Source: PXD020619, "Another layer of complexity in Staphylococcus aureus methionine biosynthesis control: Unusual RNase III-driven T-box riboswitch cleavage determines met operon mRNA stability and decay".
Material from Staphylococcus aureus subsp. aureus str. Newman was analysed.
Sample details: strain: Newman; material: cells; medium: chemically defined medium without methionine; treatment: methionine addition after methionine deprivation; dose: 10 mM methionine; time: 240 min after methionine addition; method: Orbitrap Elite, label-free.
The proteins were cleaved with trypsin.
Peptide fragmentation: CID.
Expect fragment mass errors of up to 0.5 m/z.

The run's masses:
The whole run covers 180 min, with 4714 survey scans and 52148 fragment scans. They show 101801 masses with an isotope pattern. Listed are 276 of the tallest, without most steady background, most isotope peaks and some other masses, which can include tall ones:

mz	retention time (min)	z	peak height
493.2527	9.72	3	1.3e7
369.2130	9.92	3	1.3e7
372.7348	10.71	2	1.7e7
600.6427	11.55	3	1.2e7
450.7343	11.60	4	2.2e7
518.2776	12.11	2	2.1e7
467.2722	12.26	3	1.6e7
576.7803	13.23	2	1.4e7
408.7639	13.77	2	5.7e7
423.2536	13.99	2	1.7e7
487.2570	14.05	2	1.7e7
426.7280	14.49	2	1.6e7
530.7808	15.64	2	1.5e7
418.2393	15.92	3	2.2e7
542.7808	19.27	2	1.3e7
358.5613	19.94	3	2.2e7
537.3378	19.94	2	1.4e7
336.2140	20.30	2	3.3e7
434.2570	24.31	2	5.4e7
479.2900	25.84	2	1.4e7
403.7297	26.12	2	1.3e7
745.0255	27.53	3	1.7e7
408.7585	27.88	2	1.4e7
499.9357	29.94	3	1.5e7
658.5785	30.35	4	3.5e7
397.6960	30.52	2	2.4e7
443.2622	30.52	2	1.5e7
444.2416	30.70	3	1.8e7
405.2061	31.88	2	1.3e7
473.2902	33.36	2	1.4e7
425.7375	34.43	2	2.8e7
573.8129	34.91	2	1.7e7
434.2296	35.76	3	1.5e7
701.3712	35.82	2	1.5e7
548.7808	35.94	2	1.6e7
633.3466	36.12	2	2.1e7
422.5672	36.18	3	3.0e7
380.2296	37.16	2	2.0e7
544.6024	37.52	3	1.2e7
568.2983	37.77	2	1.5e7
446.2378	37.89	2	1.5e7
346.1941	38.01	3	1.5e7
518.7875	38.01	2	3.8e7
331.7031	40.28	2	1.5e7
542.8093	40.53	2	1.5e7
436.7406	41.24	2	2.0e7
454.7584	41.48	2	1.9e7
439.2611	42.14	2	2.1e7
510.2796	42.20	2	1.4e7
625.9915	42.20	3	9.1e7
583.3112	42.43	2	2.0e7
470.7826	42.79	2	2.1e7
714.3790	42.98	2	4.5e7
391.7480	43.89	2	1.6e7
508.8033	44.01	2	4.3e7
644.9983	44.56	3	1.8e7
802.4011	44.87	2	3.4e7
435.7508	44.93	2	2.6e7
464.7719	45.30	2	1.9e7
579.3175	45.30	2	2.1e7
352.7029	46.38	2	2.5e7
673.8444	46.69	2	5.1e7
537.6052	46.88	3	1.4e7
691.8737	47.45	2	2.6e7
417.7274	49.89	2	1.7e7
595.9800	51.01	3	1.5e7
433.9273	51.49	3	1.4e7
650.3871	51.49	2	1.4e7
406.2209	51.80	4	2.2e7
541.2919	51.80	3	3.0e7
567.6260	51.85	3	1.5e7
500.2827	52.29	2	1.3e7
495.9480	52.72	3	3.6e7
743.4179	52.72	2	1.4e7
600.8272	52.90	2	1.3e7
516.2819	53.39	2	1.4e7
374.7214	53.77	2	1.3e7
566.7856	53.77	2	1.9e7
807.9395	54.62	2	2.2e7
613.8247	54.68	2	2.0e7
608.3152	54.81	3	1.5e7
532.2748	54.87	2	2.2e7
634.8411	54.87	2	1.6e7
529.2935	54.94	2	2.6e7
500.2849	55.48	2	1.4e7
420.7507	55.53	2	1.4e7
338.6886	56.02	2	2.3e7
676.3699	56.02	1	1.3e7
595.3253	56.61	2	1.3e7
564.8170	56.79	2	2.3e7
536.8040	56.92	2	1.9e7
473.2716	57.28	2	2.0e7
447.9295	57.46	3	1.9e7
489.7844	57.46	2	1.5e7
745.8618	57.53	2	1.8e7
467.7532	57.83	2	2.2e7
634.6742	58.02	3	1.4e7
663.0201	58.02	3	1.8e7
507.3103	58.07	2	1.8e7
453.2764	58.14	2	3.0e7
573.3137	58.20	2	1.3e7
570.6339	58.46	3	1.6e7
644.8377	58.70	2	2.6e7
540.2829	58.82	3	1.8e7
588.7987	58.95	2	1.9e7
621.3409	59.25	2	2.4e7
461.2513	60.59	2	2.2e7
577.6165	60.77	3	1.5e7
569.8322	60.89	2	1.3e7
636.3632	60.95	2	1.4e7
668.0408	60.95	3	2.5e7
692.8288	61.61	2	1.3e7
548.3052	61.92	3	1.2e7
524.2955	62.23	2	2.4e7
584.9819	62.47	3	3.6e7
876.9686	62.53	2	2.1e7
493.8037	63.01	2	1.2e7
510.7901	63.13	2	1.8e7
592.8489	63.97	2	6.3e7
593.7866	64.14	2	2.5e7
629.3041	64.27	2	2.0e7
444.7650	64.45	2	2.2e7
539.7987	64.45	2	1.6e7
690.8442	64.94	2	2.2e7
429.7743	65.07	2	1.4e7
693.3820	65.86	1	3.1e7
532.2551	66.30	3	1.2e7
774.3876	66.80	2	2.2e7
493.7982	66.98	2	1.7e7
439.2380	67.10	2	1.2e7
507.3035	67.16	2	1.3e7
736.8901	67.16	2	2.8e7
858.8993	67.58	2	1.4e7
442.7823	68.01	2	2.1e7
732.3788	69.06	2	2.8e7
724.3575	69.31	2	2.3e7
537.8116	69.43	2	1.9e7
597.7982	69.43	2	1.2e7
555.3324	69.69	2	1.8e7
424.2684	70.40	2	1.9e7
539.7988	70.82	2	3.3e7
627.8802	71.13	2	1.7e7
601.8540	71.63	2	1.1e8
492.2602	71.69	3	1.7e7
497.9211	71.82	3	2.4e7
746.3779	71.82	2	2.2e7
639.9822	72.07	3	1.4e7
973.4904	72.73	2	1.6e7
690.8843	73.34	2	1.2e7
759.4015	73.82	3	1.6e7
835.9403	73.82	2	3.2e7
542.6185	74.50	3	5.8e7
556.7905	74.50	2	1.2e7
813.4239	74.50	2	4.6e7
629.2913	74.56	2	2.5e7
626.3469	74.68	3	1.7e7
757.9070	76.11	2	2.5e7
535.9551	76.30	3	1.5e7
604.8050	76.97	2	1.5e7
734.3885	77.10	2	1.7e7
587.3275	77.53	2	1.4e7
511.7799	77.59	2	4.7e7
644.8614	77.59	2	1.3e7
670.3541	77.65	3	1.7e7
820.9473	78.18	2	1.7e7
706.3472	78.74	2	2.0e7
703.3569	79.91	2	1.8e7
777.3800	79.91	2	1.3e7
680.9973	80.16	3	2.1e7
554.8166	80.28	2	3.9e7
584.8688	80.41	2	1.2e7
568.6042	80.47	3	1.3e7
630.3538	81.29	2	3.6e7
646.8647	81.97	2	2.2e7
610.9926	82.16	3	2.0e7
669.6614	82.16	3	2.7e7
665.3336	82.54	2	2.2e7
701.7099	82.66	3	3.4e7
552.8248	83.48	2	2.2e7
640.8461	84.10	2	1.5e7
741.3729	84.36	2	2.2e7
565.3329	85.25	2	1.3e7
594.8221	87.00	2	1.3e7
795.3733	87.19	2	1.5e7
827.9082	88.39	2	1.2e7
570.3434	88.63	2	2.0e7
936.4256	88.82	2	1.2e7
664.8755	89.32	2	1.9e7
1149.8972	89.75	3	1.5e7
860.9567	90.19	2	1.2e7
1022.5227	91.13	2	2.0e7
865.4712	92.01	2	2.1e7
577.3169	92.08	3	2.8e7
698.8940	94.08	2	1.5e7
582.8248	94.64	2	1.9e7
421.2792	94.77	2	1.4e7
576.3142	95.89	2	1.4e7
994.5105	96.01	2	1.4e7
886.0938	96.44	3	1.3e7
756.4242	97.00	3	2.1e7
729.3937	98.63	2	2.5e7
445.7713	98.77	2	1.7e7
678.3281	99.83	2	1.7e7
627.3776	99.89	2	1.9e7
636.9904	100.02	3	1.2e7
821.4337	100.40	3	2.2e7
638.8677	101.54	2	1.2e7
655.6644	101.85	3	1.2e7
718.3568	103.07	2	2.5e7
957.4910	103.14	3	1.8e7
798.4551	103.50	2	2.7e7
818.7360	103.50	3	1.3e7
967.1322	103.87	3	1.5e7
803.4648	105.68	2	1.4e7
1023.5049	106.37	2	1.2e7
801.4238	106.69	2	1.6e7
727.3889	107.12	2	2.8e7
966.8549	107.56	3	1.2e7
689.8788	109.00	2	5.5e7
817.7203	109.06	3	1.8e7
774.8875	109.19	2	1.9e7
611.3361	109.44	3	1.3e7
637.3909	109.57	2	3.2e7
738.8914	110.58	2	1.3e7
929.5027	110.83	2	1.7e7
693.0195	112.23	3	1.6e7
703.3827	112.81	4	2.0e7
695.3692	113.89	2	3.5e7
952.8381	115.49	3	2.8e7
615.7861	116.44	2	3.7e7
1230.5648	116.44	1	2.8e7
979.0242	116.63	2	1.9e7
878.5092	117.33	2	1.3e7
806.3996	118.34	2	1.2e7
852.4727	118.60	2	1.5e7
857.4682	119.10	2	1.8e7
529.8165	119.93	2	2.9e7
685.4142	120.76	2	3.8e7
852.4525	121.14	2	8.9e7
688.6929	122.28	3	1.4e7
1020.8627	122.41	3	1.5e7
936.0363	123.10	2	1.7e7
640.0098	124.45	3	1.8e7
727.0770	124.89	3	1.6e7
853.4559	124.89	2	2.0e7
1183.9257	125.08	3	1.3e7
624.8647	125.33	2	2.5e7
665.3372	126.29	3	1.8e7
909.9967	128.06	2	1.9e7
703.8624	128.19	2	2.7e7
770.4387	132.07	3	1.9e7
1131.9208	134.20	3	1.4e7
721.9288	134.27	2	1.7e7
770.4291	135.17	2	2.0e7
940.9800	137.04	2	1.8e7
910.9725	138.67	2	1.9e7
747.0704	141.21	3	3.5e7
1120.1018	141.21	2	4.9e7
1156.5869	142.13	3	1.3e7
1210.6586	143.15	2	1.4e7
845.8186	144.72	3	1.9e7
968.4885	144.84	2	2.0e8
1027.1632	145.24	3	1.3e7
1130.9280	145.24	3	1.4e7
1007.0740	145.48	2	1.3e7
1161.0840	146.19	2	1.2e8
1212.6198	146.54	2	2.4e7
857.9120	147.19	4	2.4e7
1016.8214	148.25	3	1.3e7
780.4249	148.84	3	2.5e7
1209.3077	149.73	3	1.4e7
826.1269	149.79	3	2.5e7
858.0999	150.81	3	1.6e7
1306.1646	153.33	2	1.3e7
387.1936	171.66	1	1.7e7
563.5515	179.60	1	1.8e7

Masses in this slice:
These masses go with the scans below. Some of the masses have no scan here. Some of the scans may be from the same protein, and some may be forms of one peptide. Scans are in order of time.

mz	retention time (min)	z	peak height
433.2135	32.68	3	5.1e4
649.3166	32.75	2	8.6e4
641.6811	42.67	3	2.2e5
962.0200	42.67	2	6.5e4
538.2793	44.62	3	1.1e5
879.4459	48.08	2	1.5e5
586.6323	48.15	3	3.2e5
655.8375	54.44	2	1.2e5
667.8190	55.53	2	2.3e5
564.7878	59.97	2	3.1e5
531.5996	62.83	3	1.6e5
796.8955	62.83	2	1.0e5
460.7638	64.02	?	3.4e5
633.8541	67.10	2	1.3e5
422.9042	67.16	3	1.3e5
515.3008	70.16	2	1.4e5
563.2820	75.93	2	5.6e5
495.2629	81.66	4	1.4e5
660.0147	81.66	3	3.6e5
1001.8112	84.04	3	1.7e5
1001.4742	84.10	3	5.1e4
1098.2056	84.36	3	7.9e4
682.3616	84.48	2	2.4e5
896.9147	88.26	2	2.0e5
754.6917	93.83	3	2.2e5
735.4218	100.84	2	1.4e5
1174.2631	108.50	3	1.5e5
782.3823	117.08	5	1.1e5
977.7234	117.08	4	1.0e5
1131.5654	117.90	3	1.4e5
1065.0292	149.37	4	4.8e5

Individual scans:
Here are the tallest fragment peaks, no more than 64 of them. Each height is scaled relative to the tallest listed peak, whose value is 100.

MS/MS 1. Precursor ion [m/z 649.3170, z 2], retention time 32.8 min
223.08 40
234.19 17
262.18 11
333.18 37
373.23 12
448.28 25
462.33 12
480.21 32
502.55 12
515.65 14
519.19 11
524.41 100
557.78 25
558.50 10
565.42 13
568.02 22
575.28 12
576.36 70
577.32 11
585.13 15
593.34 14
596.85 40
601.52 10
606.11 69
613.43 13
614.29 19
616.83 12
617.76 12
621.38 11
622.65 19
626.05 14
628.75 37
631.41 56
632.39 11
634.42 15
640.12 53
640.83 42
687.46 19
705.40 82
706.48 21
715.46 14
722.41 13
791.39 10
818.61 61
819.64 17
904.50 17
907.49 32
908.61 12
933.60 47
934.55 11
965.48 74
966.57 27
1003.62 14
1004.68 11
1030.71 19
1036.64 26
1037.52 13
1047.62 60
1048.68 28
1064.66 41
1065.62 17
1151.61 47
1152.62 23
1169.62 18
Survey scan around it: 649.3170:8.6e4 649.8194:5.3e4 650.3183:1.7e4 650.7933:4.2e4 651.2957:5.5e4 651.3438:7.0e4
Peaks accounted for: 223.08 = a2+; 234.19 = y2+; 333.18 = y3+; 448.28 = y4+; 480.21 = b4+; 524.41 = y9++; 575.28 = b5-H2O+; 576.36 = y5+; 577.32 = y5+ isotope; 593.34 = b5+; 606.11 = y10++; 640.12 = precursor-H2O++; 687.46 = y6-H2O+; 705.40 = y6+; 706.48 = y6+ isotope; 722.41 = b6+; 818.61 = y7+; 819.64 = y7+ isotope; 933.60 = y8+; 934.55 = y8+ isotope; 965.48 = b8+; 966.57 = b8+ isotope; 1047.62 = y9+; 1048.68 = y9+ isotope; 1064.66 = b9+; 1065.62 = b9+ isotope; 1151.61 = b10+; 1152.62 = b10+ isotope
Best candidate: SYNDIEKDVSK
Confidence: firm, 99%
From: Uncharacterized protein (NWMN_1435, A0A0H3K8Q2)

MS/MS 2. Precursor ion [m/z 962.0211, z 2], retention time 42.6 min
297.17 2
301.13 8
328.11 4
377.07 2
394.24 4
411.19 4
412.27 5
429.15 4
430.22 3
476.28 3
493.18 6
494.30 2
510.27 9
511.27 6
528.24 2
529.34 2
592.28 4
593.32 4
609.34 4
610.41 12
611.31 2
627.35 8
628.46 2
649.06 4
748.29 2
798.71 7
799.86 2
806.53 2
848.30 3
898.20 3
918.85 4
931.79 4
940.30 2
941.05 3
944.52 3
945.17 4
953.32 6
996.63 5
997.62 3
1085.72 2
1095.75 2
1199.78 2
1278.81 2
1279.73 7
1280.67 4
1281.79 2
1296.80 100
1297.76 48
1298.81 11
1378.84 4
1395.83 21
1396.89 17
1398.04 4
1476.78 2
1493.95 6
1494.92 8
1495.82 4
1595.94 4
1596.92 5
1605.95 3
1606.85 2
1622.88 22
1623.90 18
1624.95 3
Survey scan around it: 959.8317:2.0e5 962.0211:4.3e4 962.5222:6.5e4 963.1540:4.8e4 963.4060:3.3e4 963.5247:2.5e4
Peaks accounted for: 301.13 = y3+; 328.11 = b3+; 411.19 = b4-H2O+; 429.15 = b4+; 510.27 = b5-H2O+; 528.24 = b5+; 529.34 = y5+; 609.34 = b6-H2O+; 610.41 = b6-NH3+; 611.31 = b6-NH3+ isotope; 627.35 = b6+; 628.46 = b6+ isotope; 649.06 = y12++; 798.71 = y15++; 1199.78 = y11+; 1278.81 = y12-H2O+; 1279.73 = y12-NH3+; 1280.67 = y12-NH3+ isotope; 1296.80 = y12+; 1297.76 = y12+ isotope; 1378.84 = y13-NH3+; 1395.83 = y13+; 1396.89 = y13+ isotope; 1493.95 = b14+; 1494.92 = y14+; 1495.82 = y14+ isotope; 1595.94 = y15+; 1596.92 = y15+ isotope; 1605.95 = b15-NH3+; 1606.85 = b15-NH3+ isotope; 1622.88 = b15+; 1623.90 = b15+ isotope
Best candidate: NNVTVVPNSNINKVEPGK
Confidence: firm, 99%
From: Type II NADH:quinone oxidoreductase (NWMN_0809, A0A0H3K7R5)

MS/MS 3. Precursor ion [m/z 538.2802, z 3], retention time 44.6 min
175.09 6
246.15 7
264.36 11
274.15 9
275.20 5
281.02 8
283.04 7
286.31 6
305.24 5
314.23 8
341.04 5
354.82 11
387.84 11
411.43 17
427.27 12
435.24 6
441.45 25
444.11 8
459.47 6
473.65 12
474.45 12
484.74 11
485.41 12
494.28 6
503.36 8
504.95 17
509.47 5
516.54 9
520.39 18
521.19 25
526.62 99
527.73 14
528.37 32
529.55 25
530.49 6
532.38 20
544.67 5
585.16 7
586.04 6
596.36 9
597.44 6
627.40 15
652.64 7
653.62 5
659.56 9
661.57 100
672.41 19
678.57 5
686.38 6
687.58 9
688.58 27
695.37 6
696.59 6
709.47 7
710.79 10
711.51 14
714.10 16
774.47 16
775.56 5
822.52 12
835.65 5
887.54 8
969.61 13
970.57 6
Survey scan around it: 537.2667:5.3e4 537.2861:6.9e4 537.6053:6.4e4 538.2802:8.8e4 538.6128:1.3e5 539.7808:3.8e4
Peaks accounted for: 175.09 = y1+; 274.15 = b2-H2O+; 314.23 = b5++ or y5++; 354.82 = b6-H2O++; 387.84 = y6++; 411.43 = b7-H2O++; 427.27 = y3+; 441.45 = y11+++; 528.37 = y4+; 532.38 = precursor-H2O+++; 627.40 = y5+ or b5+; 661.57 = y11++; 774.47 = y6+; 775.56 = y6+ isotope; 822.52 = b7-NH3+; 887.54 = y7+
Best candidate: QYPHTVLFVTHDR
Confidence: firm, 99%
From: ABC transporter, ATP-binding protein (NWMN_0688, A0A0H3K7H8)

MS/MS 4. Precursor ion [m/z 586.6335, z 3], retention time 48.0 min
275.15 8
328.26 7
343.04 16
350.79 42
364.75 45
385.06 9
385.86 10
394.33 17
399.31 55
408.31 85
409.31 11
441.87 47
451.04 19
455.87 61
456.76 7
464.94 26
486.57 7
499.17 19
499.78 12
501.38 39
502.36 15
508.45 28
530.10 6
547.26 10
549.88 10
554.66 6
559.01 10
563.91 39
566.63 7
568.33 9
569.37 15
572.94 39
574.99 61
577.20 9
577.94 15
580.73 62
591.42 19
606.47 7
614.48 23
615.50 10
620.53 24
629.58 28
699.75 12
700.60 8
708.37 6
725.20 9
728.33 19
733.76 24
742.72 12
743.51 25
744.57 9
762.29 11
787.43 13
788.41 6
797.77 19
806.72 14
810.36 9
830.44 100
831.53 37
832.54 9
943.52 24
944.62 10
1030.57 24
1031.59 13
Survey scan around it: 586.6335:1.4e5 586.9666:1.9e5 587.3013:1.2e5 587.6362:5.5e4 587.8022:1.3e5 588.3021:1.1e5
Peaks accounted for: 275.15 = y3+; 343.04 = b3+; 364.75 = b6++; 408.31 = b7++; 455.87 = b8-H2O++; 464.94 = b8++; 501.38 = y5+; 502.36 = y5+ isotope; 508.45 = b9++; 563.91 = b10-H2O++; 572.94 = b10++; 580.73 = precursor-H2O+++; 591.42 = b5+; 614.48 = y6+; 615.50 = y6+ isotope; 620.53 = b11-H2O++; 629.58 = b11++; 708.37 = y13++; 728.33 = b6+; 742.72 = b13++; 743.51 = y7+; 744.57 = y7+ isotope; 806.72 = b15++; 830.44 = y8+; 831.53 = y8+ isotope; 943.52 = y9+; 944.62 = y9+ isotope; 1030.57 = y10+; 1031.59 = y10+ isotope
Best candidate: ARDTFHSISELPEGAK
Confidence: firm, 99%
From: Type II NADH:quinone oxidoreductase (NWMN_0809, A0A0H3K7R5)

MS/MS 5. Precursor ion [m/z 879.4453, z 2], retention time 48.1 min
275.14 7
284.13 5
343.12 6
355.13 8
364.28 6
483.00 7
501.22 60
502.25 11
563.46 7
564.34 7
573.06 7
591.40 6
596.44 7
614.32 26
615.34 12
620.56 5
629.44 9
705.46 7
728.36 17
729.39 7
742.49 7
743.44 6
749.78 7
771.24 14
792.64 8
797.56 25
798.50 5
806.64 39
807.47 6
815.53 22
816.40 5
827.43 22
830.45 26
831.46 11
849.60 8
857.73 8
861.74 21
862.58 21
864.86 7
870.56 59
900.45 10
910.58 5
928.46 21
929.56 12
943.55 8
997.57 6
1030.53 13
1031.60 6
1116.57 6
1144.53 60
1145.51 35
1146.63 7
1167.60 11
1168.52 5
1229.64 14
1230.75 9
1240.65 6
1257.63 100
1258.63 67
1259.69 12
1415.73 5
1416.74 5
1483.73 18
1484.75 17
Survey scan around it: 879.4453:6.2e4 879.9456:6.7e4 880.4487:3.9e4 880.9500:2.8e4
The same neutral mass as scan 4, in a different charge state and at about the same time. Shared peaks include scan 4's b15++, y3+, y5+, y6+, y7+, y8+, y9+ and y10+.
Peaks accounted for: 275.14 = y3+; 343.12 = b3+; 501.22 = y5+; 502.25 = y5+ isotope; 591.40 = b5+; 596.44 = y6-H2O+; 614.32 = y6+; 615.34 = y6+ isotope; 629.44 = b11++; 728.36 = b6+; 729.39 = b6+ isotope; 743.44 = y7+; 797.56 = b15-H2O++ or b7-H2O+; 806.64 = b15++; 815.53 = b7+; 816.40 = b7+ isotope; 830.45 = y8+; 831.46 = y8+ isotope; 870.56 = precursor-H2O++; 900.45 = a8+; 910.58 = b8-H2O+; 928.46 = b8+; 929.56 = b8+ isotope; 943.55 = y9+; 997.57 = b9-H2O+; 1030.53 = y10+; 1031.60 = y10+ isotope; 1116.57 = a10+; 1144.53 = b10+; 1145.51 = b10+ isotope; 1167.60 = y11+; 1168.52 = y11+ isotope; 1229.64 = a11+; 1240.65 = b11-NH3+; 1257.63 = b11+; 1258.63 = b11+ isotope; 1415.73 = y13+; 1416.74 = y13+ isotope; 1483.73 = b13+; 1484.75 = b13+ isotope
Best candidate: ARDTFHSISELPEGAK
Confidence: firm, 99%
From: Type II NADH:quinone oxidoreductase (NWMN_0809, A0A0H3K7R5)

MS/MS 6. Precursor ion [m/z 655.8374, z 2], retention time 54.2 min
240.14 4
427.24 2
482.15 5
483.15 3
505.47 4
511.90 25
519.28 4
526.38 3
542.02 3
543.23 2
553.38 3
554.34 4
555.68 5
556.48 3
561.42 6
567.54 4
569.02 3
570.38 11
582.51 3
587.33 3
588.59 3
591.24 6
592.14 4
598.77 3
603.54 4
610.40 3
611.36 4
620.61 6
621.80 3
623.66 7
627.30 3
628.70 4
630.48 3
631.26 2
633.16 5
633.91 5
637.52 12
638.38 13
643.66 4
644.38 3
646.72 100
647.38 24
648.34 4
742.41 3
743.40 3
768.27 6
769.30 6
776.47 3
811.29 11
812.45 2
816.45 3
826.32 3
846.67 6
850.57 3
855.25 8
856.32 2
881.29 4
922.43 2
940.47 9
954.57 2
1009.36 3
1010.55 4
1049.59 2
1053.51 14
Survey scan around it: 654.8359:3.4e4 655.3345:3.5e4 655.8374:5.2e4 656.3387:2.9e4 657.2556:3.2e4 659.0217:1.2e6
Peaks accounted for: 240.14 = b2-H2O+; 482.15 = b4-H2O+; 519.28 = y4+; 646.72 = precursor-H2O++; 811.29 = y6+; 812.45 = y6+ isotope; 922.43 = y7-H2O+; 940.47 = y7+; 1053.51 = y8+
Best candidate: EKLEYEQLMK
Confidence: firm, 98%
From: ABC transporter, ATP-binding protein (NWMN_0688, A0A0H3K7H8)

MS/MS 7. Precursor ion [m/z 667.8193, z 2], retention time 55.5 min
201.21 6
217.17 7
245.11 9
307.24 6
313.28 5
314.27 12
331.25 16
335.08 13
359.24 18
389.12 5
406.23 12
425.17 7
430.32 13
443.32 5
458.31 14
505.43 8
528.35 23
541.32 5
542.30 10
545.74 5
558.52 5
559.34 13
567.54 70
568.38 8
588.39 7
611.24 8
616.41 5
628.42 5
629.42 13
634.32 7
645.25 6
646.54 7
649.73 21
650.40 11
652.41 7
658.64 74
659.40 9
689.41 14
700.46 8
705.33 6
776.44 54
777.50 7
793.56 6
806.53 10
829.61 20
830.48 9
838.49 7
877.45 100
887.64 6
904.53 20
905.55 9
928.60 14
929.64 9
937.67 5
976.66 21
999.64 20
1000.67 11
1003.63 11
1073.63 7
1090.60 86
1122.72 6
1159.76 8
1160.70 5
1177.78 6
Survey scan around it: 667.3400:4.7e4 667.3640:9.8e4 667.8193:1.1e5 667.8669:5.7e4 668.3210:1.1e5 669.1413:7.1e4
Peaks accounted for: 217.17 = a2+; 245.11 = b2+; 331.25 = a3+; 359.24 = b3+; 425.17 = y3+; 430.32 = a4+; 458.31 = b4+; 541.32 = b5-H2O+; 542.30 = b5-NH3+; 545.74 = y9++; 559.34 = b5+; 588.39 = y4+; 628.42 = b6-H2O+; 629.42 = b6-NH3+; 646.54 = b6+; 658.64 = precursor-H2O++; 689.41 = y5+; 776.44 = y6+; 777.50 = y6+ isotope; 877.45 = y7+; 976.66 = y8+; 1090.60 = y9+
Best candidate: LMNVTSTYYDK
Confidence: firm, 99%
From: Uncharacterized protein (NWMN_1435, A0A0H3K8Q2)

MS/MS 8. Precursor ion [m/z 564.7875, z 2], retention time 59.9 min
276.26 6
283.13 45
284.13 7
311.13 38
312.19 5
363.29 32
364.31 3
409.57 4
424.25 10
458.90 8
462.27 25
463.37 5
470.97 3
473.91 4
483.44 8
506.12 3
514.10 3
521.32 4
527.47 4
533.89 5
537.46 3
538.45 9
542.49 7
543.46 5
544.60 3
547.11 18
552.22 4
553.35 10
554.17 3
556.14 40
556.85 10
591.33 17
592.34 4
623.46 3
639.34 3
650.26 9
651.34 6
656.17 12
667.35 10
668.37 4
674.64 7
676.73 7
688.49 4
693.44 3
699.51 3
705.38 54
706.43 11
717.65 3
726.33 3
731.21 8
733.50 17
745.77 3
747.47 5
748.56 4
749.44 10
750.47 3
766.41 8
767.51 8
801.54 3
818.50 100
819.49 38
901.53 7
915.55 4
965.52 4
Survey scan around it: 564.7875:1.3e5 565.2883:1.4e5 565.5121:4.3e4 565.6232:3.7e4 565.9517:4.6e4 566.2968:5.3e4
Peaks accounted for: 276.26 = y2+; 283.13 = a2+; 311.13 = b2+; 363.29 = y3+; 364.31 = y3+ isotope; 424.25 = b3+; 462.27 = y4+; 463.37 = y4+ isotope; 521.32 = b4-NH3+; 556.14 = precursor-H2O++; 591.33 = y5+; 592.34 = y5+ isotope; 639.34 = a5+; 650.26 = b5-NH3+; 667.35 = b5+; 668.37 = b5+ isotope; 705.38 = y6+; 706.43 = y6+ isotope; 749.44 = b6-NH3+; 750.47 = b6-NH3+ isotope; 766.41 = b6+; 818.50 = y7+; 819.49 = y7+ isotope; 965.52 = y8+
Best candidate: YFLNEVSTR
Confidence: firm, 99%
From: ABC transporter, ATP-binding protein (NWMN_0688, A0A0H3K7H8)

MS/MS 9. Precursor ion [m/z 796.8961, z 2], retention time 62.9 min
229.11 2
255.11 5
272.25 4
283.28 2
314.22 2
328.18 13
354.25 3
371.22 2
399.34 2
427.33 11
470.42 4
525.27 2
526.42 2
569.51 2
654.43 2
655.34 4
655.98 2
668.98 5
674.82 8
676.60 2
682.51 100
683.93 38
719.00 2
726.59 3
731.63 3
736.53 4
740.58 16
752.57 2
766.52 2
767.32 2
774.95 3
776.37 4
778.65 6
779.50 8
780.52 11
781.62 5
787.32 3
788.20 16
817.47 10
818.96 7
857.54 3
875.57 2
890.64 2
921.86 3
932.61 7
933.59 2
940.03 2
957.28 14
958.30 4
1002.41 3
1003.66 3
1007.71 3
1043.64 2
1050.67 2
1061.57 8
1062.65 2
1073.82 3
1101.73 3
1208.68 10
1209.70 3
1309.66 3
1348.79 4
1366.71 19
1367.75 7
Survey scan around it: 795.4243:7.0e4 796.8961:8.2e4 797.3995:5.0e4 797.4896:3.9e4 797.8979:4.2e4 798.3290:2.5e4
Peaks accounted for: 525.27 = y4+; 654.43 = y5+; 655.34 = y10++; 683.93 = y11++; 740.58 = y12++; 776.37 = b7+; 788.20 = precursor-H2O++; 817.47 = y6+; 932.61 = y7+; 933.59 = y7+ isotope; 1061.57 = y8+; 1062.65 = y8+ isotope; 1208.68 = y9+; 1209.70 = y9+ isotope; 1309.66 = y10+; 1348.79 = y11-H2O+; 1366.71 = y11+; 1367.75 = y11+ isotope
Best candidate: IIGTFEDYESYKK
Confidence: firm, 99%
From: ABC transporter, ATP-binding protein (NWMN_0688, A0A0H3K7H8)

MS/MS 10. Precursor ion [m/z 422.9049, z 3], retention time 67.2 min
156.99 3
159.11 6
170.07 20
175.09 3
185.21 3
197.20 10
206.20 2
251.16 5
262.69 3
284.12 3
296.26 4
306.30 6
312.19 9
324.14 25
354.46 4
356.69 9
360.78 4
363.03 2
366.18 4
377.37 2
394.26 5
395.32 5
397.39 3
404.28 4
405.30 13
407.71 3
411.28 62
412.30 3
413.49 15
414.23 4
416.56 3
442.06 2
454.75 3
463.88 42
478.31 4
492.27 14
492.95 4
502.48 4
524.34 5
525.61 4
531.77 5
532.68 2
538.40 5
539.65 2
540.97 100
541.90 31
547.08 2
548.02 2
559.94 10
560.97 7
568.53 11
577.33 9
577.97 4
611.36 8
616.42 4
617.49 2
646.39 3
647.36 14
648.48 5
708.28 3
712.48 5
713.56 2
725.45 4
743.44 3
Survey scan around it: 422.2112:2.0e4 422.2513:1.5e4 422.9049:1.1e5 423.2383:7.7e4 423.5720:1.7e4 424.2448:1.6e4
Peaks accounted for: 175.09 = y1+; 284.12 = b2+; 312.19 = y2+; 356.69 = y6++; 411.28 = y3+; 412.30 = y3+ isotope; 413.49 = y7++; 463.88 = y8++; 492.27 = y9++; 524.34 = y4+; 540.97 = y10++; 611.36 = y5+; 712.48 = y6+; 713.56 = y6+ isotope; 743.44 = b7+
Best candidate: WPGTITSIVHR
Confidence: firm, 99%
From: Molybdopterin synthase catalytic subunit (moaE, P65400)

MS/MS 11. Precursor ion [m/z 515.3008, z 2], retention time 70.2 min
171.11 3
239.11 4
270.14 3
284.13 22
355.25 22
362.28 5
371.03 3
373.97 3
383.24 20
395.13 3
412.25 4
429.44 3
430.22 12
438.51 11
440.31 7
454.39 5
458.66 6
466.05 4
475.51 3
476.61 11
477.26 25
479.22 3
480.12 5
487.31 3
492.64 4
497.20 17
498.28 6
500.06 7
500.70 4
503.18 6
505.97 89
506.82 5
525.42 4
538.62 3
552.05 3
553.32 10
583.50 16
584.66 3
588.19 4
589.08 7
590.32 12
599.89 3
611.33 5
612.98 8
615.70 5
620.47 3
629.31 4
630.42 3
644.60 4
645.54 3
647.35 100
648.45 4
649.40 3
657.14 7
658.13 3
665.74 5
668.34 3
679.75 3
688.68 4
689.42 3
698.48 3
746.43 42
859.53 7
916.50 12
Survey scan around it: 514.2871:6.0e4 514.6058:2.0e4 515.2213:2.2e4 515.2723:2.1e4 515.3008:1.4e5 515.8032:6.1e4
Peaks accounted for: 171.11 = b2+; 284.13 = b3+; 355.25 = a4+; 362.28 = y4+; 383.24 = b4+; 412.25 = a5+; 430.22 = y9++; 440.31 = b5+; 477.26 = y5+; 505.97 = precursor-H2O++; 525.42 = a6+; 553.32 = b6+; 590.32 = y6+; 629.31 = y7-H2O+; 647.35 = y7+; 648.45 = y7+ isotope; 668.34 = b7+; 746.43 = y8+; 859.53 = y9+; 916.50 = y10+
Best candidate: IGLVGIN[Deamidated]GTGK
Confidence: firm, 99%
From: ABC transporter, ATP-binding protein (NWMN_0688, A0A0H3K7H8)

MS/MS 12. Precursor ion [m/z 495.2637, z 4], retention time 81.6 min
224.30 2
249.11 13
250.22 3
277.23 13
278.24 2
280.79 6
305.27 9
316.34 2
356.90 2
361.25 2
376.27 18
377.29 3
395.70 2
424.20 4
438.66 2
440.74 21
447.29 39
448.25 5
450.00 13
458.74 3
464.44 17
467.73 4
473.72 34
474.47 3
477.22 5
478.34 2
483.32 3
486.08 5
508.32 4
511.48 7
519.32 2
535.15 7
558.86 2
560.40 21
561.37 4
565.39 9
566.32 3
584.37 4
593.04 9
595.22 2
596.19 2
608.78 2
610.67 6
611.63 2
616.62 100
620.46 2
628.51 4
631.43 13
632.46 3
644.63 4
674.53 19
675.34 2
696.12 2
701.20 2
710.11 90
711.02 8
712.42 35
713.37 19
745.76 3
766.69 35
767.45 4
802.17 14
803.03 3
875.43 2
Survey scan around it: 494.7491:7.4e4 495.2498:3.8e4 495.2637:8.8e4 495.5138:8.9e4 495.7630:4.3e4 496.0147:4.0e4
Peaks accounted for: 305.27 = y3+; 376.27 = y4+; 377.29 = y4+ isotope; 447.29 = y5+; 448.25 = y5+ isotope; 450.00 = b11+++; 473.72 = b12+++; 560.40 = y6+; 561.37 = y6+ isotope; 593.04 = b10++; 616.62 = y17+++; 631.43 = y7+; 632.46 = y7+ isotope; 674.53 = b11++; 710.11 = b12++; 766.69 = b13++; 802.17 = y15++ or b14++
Best candidate: MPFHGLKPEFYALAAGTK
Confidence: firm, 99%
From: Type II NADH:quinone oxidoreductase (NWMN_0809, A0A0H3K7R5)

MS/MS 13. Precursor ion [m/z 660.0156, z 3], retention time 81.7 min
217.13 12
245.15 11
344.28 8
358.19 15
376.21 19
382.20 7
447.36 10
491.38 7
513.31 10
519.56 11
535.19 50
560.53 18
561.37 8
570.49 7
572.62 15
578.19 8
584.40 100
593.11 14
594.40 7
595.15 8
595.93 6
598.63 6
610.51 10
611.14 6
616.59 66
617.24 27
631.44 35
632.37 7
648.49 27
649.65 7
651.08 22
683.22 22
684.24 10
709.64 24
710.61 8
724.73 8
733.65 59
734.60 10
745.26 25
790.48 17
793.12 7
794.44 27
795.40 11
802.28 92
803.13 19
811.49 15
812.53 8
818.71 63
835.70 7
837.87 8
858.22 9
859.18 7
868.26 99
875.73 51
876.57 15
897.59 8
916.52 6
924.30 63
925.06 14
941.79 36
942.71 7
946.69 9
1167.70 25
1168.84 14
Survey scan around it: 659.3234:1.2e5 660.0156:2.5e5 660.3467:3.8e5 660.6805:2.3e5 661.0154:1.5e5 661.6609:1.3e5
Same neutral mass as scan 12, in a different charge state and at about the same time. Recurring here: scan 12's b10++, y5+, y6+, y7+ and y17+++.
Peaks accounted for: 358.19 = b3-H2O+ or y4-H2O+; 376.21 = y4+ or b3+; 447.36 = y5+; 513.31 = b4+; 519.56 = b9++; 535.19 = y15+++ or b14+++; 560.53 = y6+; 561.37 = y6+ isotope; 570.49 = b5+; 584.40 = y11++ or y16+++; 593.11 = b10++; 616.59 = y17+++; 631.44 = y7+; 632.37 = y7+ isotope; 648.49 = y12++; 683.22 = b6+; 684.24 = b6+ isotope; 733.65 = y14++; 794.44 = y8+; 795.40 = y8+ isotope; 802.28 = y15++ or b14++; 811.49 = b7+; 812.53 = b7+ isotope; 837.87 = b15++; 875.73 = y16++; 916.52 = b17++; 924.30 = y17++; 941.79 = y9+; 942.71 = y9+ isotope; 1167.70 = y11+; 1168.84 = y11+ isotope
Best candidate: MPFHGLKPEFYALAAGTK
Confidence: firm, 99%
From: Type II NADH:quinone oxidoreductase (NWMN_0809, A0A0H3K7R5)

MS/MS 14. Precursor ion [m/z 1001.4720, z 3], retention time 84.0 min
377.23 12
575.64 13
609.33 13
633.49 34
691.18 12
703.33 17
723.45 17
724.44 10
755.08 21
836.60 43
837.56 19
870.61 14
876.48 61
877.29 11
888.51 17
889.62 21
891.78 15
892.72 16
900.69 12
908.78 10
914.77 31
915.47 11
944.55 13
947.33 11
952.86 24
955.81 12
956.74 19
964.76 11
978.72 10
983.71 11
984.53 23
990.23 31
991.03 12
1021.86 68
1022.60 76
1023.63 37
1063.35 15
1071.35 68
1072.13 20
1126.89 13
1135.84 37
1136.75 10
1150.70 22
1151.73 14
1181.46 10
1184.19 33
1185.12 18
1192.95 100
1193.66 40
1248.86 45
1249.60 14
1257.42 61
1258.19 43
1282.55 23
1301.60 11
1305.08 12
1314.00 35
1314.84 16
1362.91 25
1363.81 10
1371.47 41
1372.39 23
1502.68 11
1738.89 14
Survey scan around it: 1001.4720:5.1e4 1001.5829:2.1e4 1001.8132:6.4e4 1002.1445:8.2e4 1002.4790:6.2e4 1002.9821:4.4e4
Peaks accounted for: 377.23 = b3+; 609.33 = y5+; 633.49 = y11++; 691.18 = y12++; 723.45 = y6+; 724.44 = y6+ isotope; 755.08 = y13++; 836.60 = y7+ or y14++; 876.48 = y22+++; 900.69 = y15++; 914.77 = y23+++ or b23+++; 944.55 = b8-NH3+; 952.86 = y24+++; 964.76 = y16++; 1021.86 = y17++; 1022.60 = y9+; 1023.63 = y9+ isotope; 1071.35 = y18++; 1135.84 = y19++; 1150.70 = y10+; 1151.73 = y10+ isotope; 1192.95 = y20++; 1257.42 = y21++; 1314.00 = y22++; 1371.47 = y23++ or b23++
Best candidate: FNDLENEVNQQYKDDKGELNLAYSR
Confidence: firm, 99%
From: ABC transporter, ATP-binding protein (NWMN_0688, A0A0H3K7H8)

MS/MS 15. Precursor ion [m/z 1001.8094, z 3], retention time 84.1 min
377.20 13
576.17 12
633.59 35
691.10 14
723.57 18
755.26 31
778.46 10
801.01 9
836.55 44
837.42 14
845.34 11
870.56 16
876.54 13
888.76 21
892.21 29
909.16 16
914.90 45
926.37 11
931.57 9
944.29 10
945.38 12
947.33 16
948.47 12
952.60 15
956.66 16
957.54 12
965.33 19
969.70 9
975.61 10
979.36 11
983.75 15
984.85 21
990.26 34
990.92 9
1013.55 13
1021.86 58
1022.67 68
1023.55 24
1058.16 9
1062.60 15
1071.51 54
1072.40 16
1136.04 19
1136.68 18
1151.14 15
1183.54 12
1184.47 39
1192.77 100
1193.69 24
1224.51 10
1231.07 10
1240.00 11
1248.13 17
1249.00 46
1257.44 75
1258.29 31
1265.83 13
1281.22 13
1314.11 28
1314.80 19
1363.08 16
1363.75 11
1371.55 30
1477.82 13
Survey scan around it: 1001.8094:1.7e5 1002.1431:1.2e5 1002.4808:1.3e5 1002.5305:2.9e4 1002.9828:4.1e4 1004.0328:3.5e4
Against scan 14, the neutral mass is about 1.01 Da heavier. The peaks in common include scan 14's y13++, y17++, y18++, y19++, y20++, y21++, y22++ and y22+++.
Peaks accounted for: 377.20 = b3+; 755.26 = y13++; 845.34 = b7-NH3+; 876.54 = y22+++; 914.90 = y23+++ or b23+++; 965.33 = y16++; 990.92 = b16++; 1021.86 = y17++; 1071.51 = y18++; 1136.04 = y19++; 1192.77 = y20++; 1257.44 = y21++; 1281.22 = b22-H2O++; 1314.11 = y22++; 1371.55 = y23++ or b23++
Best candidate: FNDLENEVNQQYKDDKGELN[Deamidated]LAYSR
Confidence: tentative, 60%
Alternative assignments: FNDLENEVN[Deamidated]QQYKDDKGELNLAYSR (speculative, 10%); FNDLENEVNQQ[Deamidated]YKDDKGELNLAYSR (speculative, 5%)
From: ABC transporter, ATP-binding protein (NWMN_0688, A0A0H3K7H8), if the peptide is right

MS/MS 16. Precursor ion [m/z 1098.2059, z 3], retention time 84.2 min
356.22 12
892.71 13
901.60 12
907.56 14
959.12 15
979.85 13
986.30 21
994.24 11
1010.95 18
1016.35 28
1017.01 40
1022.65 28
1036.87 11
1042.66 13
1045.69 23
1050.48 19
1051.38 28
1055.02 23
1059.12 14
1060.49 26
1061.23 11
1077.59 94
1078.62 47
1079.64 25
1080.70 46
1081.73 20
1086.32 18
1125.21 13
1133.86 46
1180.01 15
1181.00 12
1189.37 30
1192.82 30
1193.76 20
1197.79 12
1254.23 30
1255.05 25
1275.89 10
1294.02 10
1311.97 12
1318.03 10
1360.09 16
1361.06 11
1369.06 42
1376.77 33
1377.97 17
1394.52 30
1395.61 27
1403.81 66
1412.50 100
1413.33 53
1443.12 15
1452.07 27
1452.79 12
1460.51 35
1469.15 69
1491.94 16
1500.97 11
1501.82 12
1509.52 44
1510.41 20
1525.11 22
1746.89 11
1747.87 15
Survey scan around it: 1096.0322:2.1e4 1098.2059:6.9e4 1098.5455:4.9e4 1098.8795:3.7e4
Peaks accounted for: 356.22 = b3+; 901.60 = b16++; 907.56 = y8+; 959.12 = b17++; 986.30 = y18++; 1022.65 = y28+++; 1045.69 = y19-H2O++; 1051.38 = b19++; 1077.59 = y10+; 1078.62 = y10+ isotope; 1133.86 = y21++; 1192.82 = y11+; 1197.79 = y22++; 1254.23 = y23++; 1294.02 = b24++; 1311.97 = y24++; 1369.06 = y25++; 1376.77 = y13+; 1377.97 = y13+ isotope; 1403.81 = y26-H2O++; 1412.50 = y26++; 1452.07 = b27++; 1469.15 = y27++; 1491.94 = y14+; 1500.97 = b28-H2O++; 1509.52 = b28++
Best candidate: LNQISN[Deamidated]DIQSAHTSYKDAIDGLSLSDDDKK
Confidence: tentative, 45%
Alternative assignments: LNQISNDIQ[Deamidated]SAHTSYKDAIDGLSLSDDDKK (speculative, 15%); LNQISNDIQSAHTSYKDAIDGLSLSDDDKK at M+1 (speculative, 5%)
From: Uncharacterized protein (NWMN_1435, A0A0H3K8Q2), if the peptide is right

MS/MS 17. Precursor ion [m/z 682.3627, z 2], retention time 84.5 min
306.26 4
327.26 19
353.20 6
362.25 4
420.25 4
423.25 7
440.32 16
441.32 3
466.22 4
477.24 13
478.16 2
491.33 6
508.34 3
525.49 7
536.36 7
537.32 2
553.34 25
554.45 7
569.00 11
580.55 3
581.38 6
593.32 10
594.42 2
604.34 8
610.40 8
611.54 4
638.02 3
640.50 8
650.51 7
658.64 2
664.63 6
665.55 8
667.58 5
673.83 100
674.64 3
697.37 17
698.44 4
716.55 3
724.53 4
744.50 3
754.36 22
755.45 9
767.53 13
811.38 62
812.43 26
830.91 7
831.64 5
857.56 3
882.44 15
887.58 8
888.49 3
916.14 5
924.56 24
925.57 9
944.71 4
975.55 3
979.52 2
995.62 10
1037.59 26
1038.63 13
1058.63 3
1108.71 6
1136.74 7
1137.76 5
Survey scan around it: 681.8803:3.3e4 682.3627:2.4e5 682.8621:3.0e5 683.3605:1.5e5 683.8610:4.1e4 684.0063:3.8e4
Peaks accounted for: 306.26 = y2+; 327.26 = b3+; 420.25 = y3+; 423.25 = b4-NH3+; 440.32 = b4+; 441.32 = b4+ isotope; 477.24 = y4+; 478.16 = y4+ isotope; 525.49 = a5+; 536.36 = b5-NH3+; 537.32 = b5-NH3+ isotope; 553.34 = b5+; 554.45 = b5+ isotope; 569.00 = y11++; 593.32 = b6-NH3+; 594.42 = b6-NH3+ isotope; 610.40 = b6+; 650.51 = b7-NH3+; 667.58 = b7+; 673.83 = precursor-H2O++; 697.37 = y6+; 698.44 = y6+ isotope; 724.53 = b8+; 754.36 = y7+; 755.45 = y7+ isotope; 811.38 = y8+; 812.43 = y8+ isotope; 887.58 = b9+; 888.49 = b9+ isotope; 924.56 = y9+; 925.57 = y9+ isotope; 944.71 = b10+; 1037.59 = y10+; 1038.63 = y10+ isotope; 1058.63 = b11+; 1136.74 = y11+; 1137.76 = y11+ isotope
Best candidate: NLVLLGGGYGNMR
Confidence: firm, 99%
From: Type II NADH:quinone oxidoreductase (NWMN_0809, A0A0H3K7R5)

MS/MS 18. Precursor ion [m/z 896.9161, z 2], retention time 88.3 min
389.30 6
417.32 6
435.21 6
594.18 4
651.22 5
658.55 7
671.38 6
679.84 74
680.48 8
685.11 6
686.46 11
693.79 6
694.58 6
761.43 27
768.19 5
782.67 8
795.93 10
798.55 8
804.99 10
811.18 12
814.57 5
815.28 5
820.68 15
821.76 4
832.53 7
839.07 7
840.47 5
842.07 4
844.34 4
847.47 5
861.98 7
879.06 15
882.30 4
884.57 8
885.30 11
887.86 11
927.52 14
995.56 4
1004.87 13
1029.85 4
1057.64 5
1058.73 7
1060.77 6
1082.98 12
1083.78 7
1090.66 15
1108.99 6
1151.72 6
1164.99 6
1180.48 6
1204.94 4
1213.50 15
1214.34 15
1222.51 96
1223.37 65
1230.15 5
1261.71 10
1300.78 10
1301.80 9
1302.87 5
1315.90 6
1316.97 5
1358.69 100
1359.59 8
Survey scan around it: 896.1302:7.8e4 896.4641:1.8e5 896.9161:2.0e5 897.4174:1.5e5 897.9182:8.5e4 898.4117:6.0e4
Peaks accounted for: 679.84 = y11++; 686.46 = b7-NH3+; 761.43 = y12++; 795.93 = y13-H2O++; 798.55 = y6+; 804.99 = y13++; 840.47 = y14++; 887.86 = precursor-H2O++; 927.52 = y7+; 995.56 = b9+; 1090.66 = y8+; 1261.71 = y10+; 1358.69 = y11+; 1359.59 = y11+ isotope
Best candidate: LASYPGNYESYIEMR
Confidence: firm, 99%
From: ABC transporter, ATP-binding protein (NWMN_0688, A0A0H3K7H8)

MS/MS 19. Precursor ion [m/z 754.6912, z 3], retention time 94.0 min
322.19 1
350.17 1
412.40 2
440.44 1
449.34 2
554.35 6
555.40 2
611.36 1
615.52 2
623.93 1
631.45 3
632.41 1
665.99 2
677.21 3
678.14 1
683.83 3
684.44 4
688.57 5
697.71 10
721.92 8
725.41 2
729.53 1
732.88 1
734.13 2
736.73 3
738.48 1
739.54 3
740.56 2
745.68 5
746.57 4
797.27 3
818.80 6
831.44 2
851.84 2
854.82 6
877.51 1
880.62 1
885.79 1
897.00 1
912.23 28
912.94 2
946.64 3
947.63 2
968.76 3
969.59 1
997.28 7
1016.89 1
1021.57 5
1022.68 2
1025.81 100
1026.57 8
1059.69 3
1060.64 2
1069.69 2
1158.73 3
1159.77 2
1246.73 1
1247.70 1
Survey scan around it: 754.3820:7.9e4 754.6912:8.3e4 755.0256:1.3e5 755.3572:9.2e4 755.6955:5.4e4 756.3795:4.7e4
Peaks accounted for: 677.21 = y5+; 678.14 = y5+ isotope; 721.92 = y19+++; 739.54 = y12++; 912.23 = y15++; 968.76 = y16++; 997.28 = y17++; 1025.81 = y18++; 1158.73 = y9+; 1159.77 = y9+ isotope
Best candidate: VIGGIDDDFTANVMHPNQYR
Confidence: firm, 99%
From: ABC transporter, ATP-binding protein (NWMN_0688, A0A0H3K7H8)

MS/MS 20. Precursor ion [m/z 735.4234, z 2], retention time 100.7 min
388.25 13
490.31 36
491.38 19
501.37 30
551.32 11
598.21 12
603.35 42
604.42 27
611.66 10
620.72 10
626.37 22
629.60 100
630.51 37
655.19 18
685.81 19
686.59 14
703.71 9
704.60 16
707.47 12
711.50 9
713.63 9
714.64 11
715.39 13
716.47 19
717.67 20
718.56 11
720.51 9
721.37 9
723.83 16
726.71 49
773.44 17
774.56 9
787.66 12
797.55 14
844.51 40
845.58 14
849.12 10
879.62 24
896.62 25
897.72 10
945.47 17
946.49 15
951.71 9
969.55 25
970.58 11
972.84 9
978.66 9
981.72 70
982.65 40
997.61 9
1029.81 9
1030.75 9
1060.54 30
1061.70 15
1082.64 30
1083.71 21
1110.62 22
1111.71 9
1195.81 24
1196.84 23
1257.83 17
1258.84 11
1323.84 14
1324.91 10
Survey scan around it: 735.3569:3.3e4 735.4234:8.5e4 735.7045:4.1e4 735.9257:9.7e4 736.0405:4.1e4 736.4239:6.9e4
Peaks accounted for: 388.25 = y3+; 501.37 = y4+; 626.37 = b5+; 629.60 = y10++; 711.50 = a6+; 721.37 = b6-H2O+; 726.71 = precursor-H2O++; 844.51 = y7+; 845.58 = y7+ isotope; 969.55 = b8+; 970.58 = b8+ isotope; 981.72 = y8+; 982.65 = y8+ isotope; 1082.64 = b9+; 1083.71 = b9+ isotope; 1110.62 = y9+; 1111.71 = y9+ isotope; 1195.81 = b10+; 1196.84 = b10+ isotope; 1257.83 = y10+; 1258.84 = y10+ isotope; 1323.84 = b11+; 1324.91 = b11+ isotope
Best candidate: VLFEHLTEIIQK
Confidence: firm, 99%
From: ABC transporter, ATP-binding protein (NWMN_0688, A0A0H3K7H8)

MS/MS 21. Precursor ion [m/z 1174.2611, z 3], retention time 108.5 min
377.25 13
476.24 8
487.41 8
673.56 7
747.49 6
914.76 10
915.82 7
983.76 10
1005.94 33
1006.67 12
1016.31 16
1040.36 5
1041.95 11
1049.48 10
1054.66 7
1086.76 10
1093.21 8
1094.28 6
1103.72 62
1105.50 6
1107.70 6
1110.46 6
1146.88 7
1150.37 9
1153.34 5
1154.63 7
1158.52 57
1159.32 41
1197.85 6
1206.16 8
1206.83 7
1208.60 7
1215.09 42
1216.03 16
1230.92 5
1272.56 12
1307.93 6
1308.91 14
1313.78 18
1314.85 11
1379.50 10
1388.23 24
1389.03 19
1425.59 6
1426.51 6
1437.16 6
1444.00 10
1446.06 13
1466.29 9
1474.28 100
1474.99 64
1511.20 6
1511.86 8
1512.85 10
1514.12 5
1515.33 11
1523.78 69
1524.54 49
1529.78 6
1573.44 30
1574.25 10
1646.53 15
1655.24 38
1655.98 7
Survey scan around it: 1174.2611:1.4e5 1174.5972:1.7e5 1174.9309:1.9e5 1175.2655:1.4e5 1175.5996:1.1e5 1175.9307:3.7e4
Peaks accounted for: 377.25 = b3+; 476.24 = b4+; 487.41 = y4+; 673.56 = y6+; 747.49 = b7+; 914.76 = y8+; 915.82 = y8+ isotope; 1005.94 = y19++; 1016.31 = y29+++; 1040.36 = b20++; 1086.76 = y10+; 1103.72 = y31+++; 1158.52 = y22++; 1215.09 = y23++; 1272.56 = y24++; 1307.93 = y25++; 1313.78 = y12+; 1314.85 = y12+ isotope; 1511.86 = b14+
Best candidate: NVYVVGDC[Carbamidomethyl]ADLPHAPSAQLAEVQGDQIADVLKK
Confidence: firm, 99%
From: Type II NADH:quinone oxidoreductase (NWMN_0809, A0A0H3K7R5)

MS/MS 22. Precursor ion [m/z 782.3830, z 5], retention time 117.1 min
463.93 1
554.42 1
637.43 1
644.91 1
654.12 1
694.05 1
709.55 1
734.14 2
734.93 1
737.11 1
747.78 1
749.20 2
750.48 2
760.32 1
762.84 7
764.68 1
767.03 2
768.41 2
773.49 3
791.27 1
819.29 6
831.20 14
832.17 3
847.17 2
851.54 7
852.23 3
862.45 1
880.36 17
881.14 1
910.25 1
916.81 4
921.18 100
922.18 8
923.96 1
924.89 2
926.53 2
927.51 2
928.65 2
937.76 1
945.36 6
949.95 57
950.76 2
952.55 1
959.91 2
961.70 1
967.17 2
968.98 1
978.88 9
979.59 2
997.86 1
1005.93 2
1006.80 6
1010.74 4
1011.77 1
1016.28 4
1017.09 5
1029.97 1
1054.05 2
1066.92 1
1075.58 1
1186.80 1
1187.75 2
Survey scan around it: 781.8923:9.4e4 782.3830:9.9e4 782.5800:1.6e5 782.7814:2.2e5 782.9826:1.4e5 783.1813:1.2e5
Peaks accounted for: 749.20 = b6+; 831.20 = y15++; 880.36 = y16++; 978.88 = y26+++; 1005.93 = y18++; 1016.28 = y27+++
Best candidate: IDYDELIIGLGC[Carbamidomethyl]EDKYHNVPGAEEYTHSIQTLSK
Confidence: good, 85%
From: Type II NADH:quinone oxidoreductase (NWMN_0809, A0A0H3K7R5)

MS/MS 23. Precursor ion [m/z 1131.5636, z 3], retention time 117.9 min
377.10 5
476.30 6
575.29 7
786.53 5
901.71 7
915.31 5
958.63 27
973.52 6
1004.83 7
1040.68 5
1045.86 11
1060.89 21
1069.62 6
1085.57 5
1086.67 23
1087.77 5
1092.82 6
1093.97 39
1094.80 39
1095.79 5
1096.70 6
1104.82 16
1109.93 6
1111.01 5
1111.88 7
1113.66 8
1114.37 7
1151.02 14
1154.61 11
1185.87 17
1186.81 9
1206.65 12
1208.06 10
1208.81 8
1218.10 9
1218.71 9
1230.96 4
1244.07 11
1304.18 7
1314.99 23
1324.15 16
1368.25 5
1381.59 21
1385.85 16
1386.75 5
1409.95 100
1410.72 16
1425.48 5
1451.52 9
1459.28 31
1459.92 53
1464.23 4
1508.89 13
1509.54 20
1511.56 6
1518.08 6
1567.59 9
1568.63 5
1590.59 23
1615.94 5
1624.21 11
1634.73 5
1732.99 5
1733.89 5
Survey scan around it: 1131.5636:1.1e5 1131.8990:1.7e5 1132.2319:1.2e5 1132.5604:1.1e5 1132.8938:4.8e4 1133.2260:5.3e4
Compared with scan 21, this peptide measures about 128.09 Da lighter. Recurring here: scan 21's b4+. Moved by the same mass, divided by the ion's charge: that scan's y8+ to 786.53 (y7+ here), y10+ to 958.63 (y9+ here), y12+ to 1185.87 (y11+ here), y23++ to 1151.02 (y22++ here), y24++ to 1208.06 (y23++ here).
Peaks accounted for: 476.30 = b4+; 575.29 = b5+; 786.53 = y7+; 901.71 = y8+; 958.63 = y9+; 1004.83 = b19++; 1045.86 = y20++; 1060.89 = y30+++; 1069.62 = y10-NH3+; 1086.67 = y10+; 1087.77 = y10+ isotope; 1093.97 = y31+++ or y21++; 1104.82 = b21++; 1151.02 = y22++; 1185.87 = y11+; 1186.81 = y11+ isotope; 1206.65 = b11+; 1208.06 = y23++; 1218.10 = b23++; 1244.07 = y24++; 1304.18 = b25++; 1324.15 = y25++; 1368.25 = b26++; 1381.59 = y26++; 1385.85 = y13+; 1386.75 = y13+ isotope; 1409.95 = y27++; 1451.52 = b28-H2O++; 1459.28 = y28++; 1508.89 = y29++ or b29-H2O++; 1518.08 = b29++; 1567.59 = b30++; 1590.59 = y30++; 1624.21 = b31++
Best candidate: NVYVVGDC[Carbamidomethyl]ADLPHAPSAQLAEVQGDQIADVLK
Confidence: firm, 99%
From: Type II NADH:quinone oxidoreductase (NWMN_0809, A0A0H3K7R5)

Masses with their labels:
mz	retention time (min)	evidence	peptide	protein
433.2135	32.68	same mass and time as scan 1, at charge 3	SYNDIEKDVSK	Uncharacterized protein (A0A0H3K8Q2)
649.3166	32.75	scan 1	SYNDIEKDVSK	Uncharacterized protein (A0A0H3K8Q2)
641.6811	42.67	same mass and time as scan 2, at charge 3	NNVTVVPNSNINKVEPGK	Type II NADH:quinone oxidoreductase (A0A0H3K7R5)
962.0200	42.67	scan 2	NNVTVVPNSNINKVEPGK	Type II NADH:quinone oxidoreductase (A0A0H3K7R5)
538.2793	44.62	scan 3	QYPHTVLFVTHDR	ABC transporter, ATP-binding protein (A0A0H3K7H8)
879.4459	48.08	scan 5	ARDTFHSISELPEGAK	Type II NADH:quinone oxidoreductase (A0A0H3K7R5)
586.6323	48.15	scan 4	ARDTFHSISELPEGAK	Type II NADH:quinone oxidoreductase (A0A0H3K7R5)
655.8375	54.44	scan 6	EKLEYEQLMK	ABC transporter, ATP-binding protein (A0A0H3K7H8)
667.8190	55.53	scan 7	LMNVTSTYYDK	Uncharacterized protein (A0A0H3K8Q2)
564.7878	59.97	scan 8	YFLNEVSTR	ABC transporter, ATP-binding protein (A0A0H3K7H8)
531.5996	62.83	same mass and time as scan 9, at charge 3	IIGTFEDYESYKK	ABC transporter, ATP-binding protein (A0A0H3K7H8)
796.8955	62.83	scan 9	IIGTFEDYESYKK	ABC transporter, ATP-binding protein (A0A0H3K7H8)
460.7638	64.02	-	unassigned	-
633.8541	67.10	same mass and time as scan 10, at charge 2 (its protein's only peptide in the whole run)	WPGTITSIVHR	moaE (rests on one peptide)
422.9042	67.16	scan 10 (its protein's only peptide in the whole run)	WPGTITSIVHR	moaE (rests on one peptide)
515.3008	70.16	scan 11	IGLVGIN[Deamidated]GTGK	ABC transporter, ATP-binding protein (A0A0H3K7H8)
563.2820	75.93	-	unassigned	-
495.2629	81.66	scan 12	MPFHGLKPEFYALAAGTK	Type II NADH:quinone oxidoreductase (A0A0H3K7R5)
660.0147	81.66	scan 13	MPFHGLKPEFYALAAGTK	Type II NADH:quinone oxidoreductase (A0A0H3K7R5)
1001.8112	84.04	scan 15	FNDLENEVNQQYKDDKGELN[Deamidated]LAYSR (uncertain)	ABC transporter, ATP-binding protein (A0A0H3K7H8), if the peptide is right
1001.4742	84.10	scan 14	FNDLENEVNQQYKDDKGELNLAYSR	ABC transporter, ATP-binding protein (A0A0H3K7H8)
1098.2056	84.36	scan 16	LNQISN[Deamidated]DIQSAHTSYKDAIDGLSLSDDDKK (only a guess)	Uncharacterized protein (A0A0H3K8Q2), if the peptide is right
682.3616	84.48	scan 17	NLVLLGGGYGNMR	Type II NADH:quinone oxidoreductase (A0A0H3K7R5)
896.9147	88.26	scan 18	LASYPGNYESYIEMR	ABC transporter, ATP-binding protein (A0A0H3K7H8)
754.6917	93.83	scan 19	VIGGIDDDFTANVMHPNQYR	ABC transporter, ATP-binding protein (A0A0H3K7H8)
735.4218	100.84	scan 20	VLFEHLTEIIQK	ABC transporter, ATP-binding protein (A0A0H3K7H8)
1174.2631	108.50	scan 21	NVYVVGDC[Carbamidomethyl]ADLPHAPSAQLAEVQGDQIADVLKK	Type II NADH:quinone oxidoreductase (A0A0H3K7R5)
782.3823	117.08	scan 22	IDYDELIIGLGC[Carbamidomethyl]EDKYHNVPGAEEYTHSIQTLSK	Type II NADH:quinone oxidoreductase (A0A0H3K7R5)
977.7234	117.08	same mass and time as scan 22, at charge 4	IDYDELIIGLGC[Carbamidomethyl]EDKYHNVPGAEEYTHSIQTLSK	Type II NADH:quinone oxidoreductase (A0A0H3K7R5)
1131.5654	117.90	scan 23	NVYVVGDC[Carbamidomethyl]ADLPHAPSAQLAEVQGDQIADVLK	Type II NADH:quinone oxidoreductase (A0A0H3K7R5)
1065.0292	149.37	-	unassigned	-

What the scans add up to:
- Scans 1 and 7: 2 peptides of Uncharacterized protein (NWMN_1435, A0A0H3K8Q2). These scans cover residues 79-89 and 96-106 of its 193 residues. Scan 16 may belong here too.
- Scans 2, 4, 5, 12, 13, 17, 21, 22 and 23: 7 peptides of Type II NADH:quinone oxidoreductase (NWMN_0809, A0A0H3K7R5). These scans cover residues 3-15, 37-54, 93-142, 196-213 and 264-296 of its 354 residues.
- Scans 3, 6, 8, 9, 11, 14, 18, 19 and 20: 9 peptides of ABC transporter, ATP-binding protein (NWMN_0688, A0A0H3K7H8). These scans cover residues 34-44, 50-69, 204-225, 234-248, 291-315, 334-345, 520-532 and 561-570 of its 627 residues. Scan 15 may belong here too.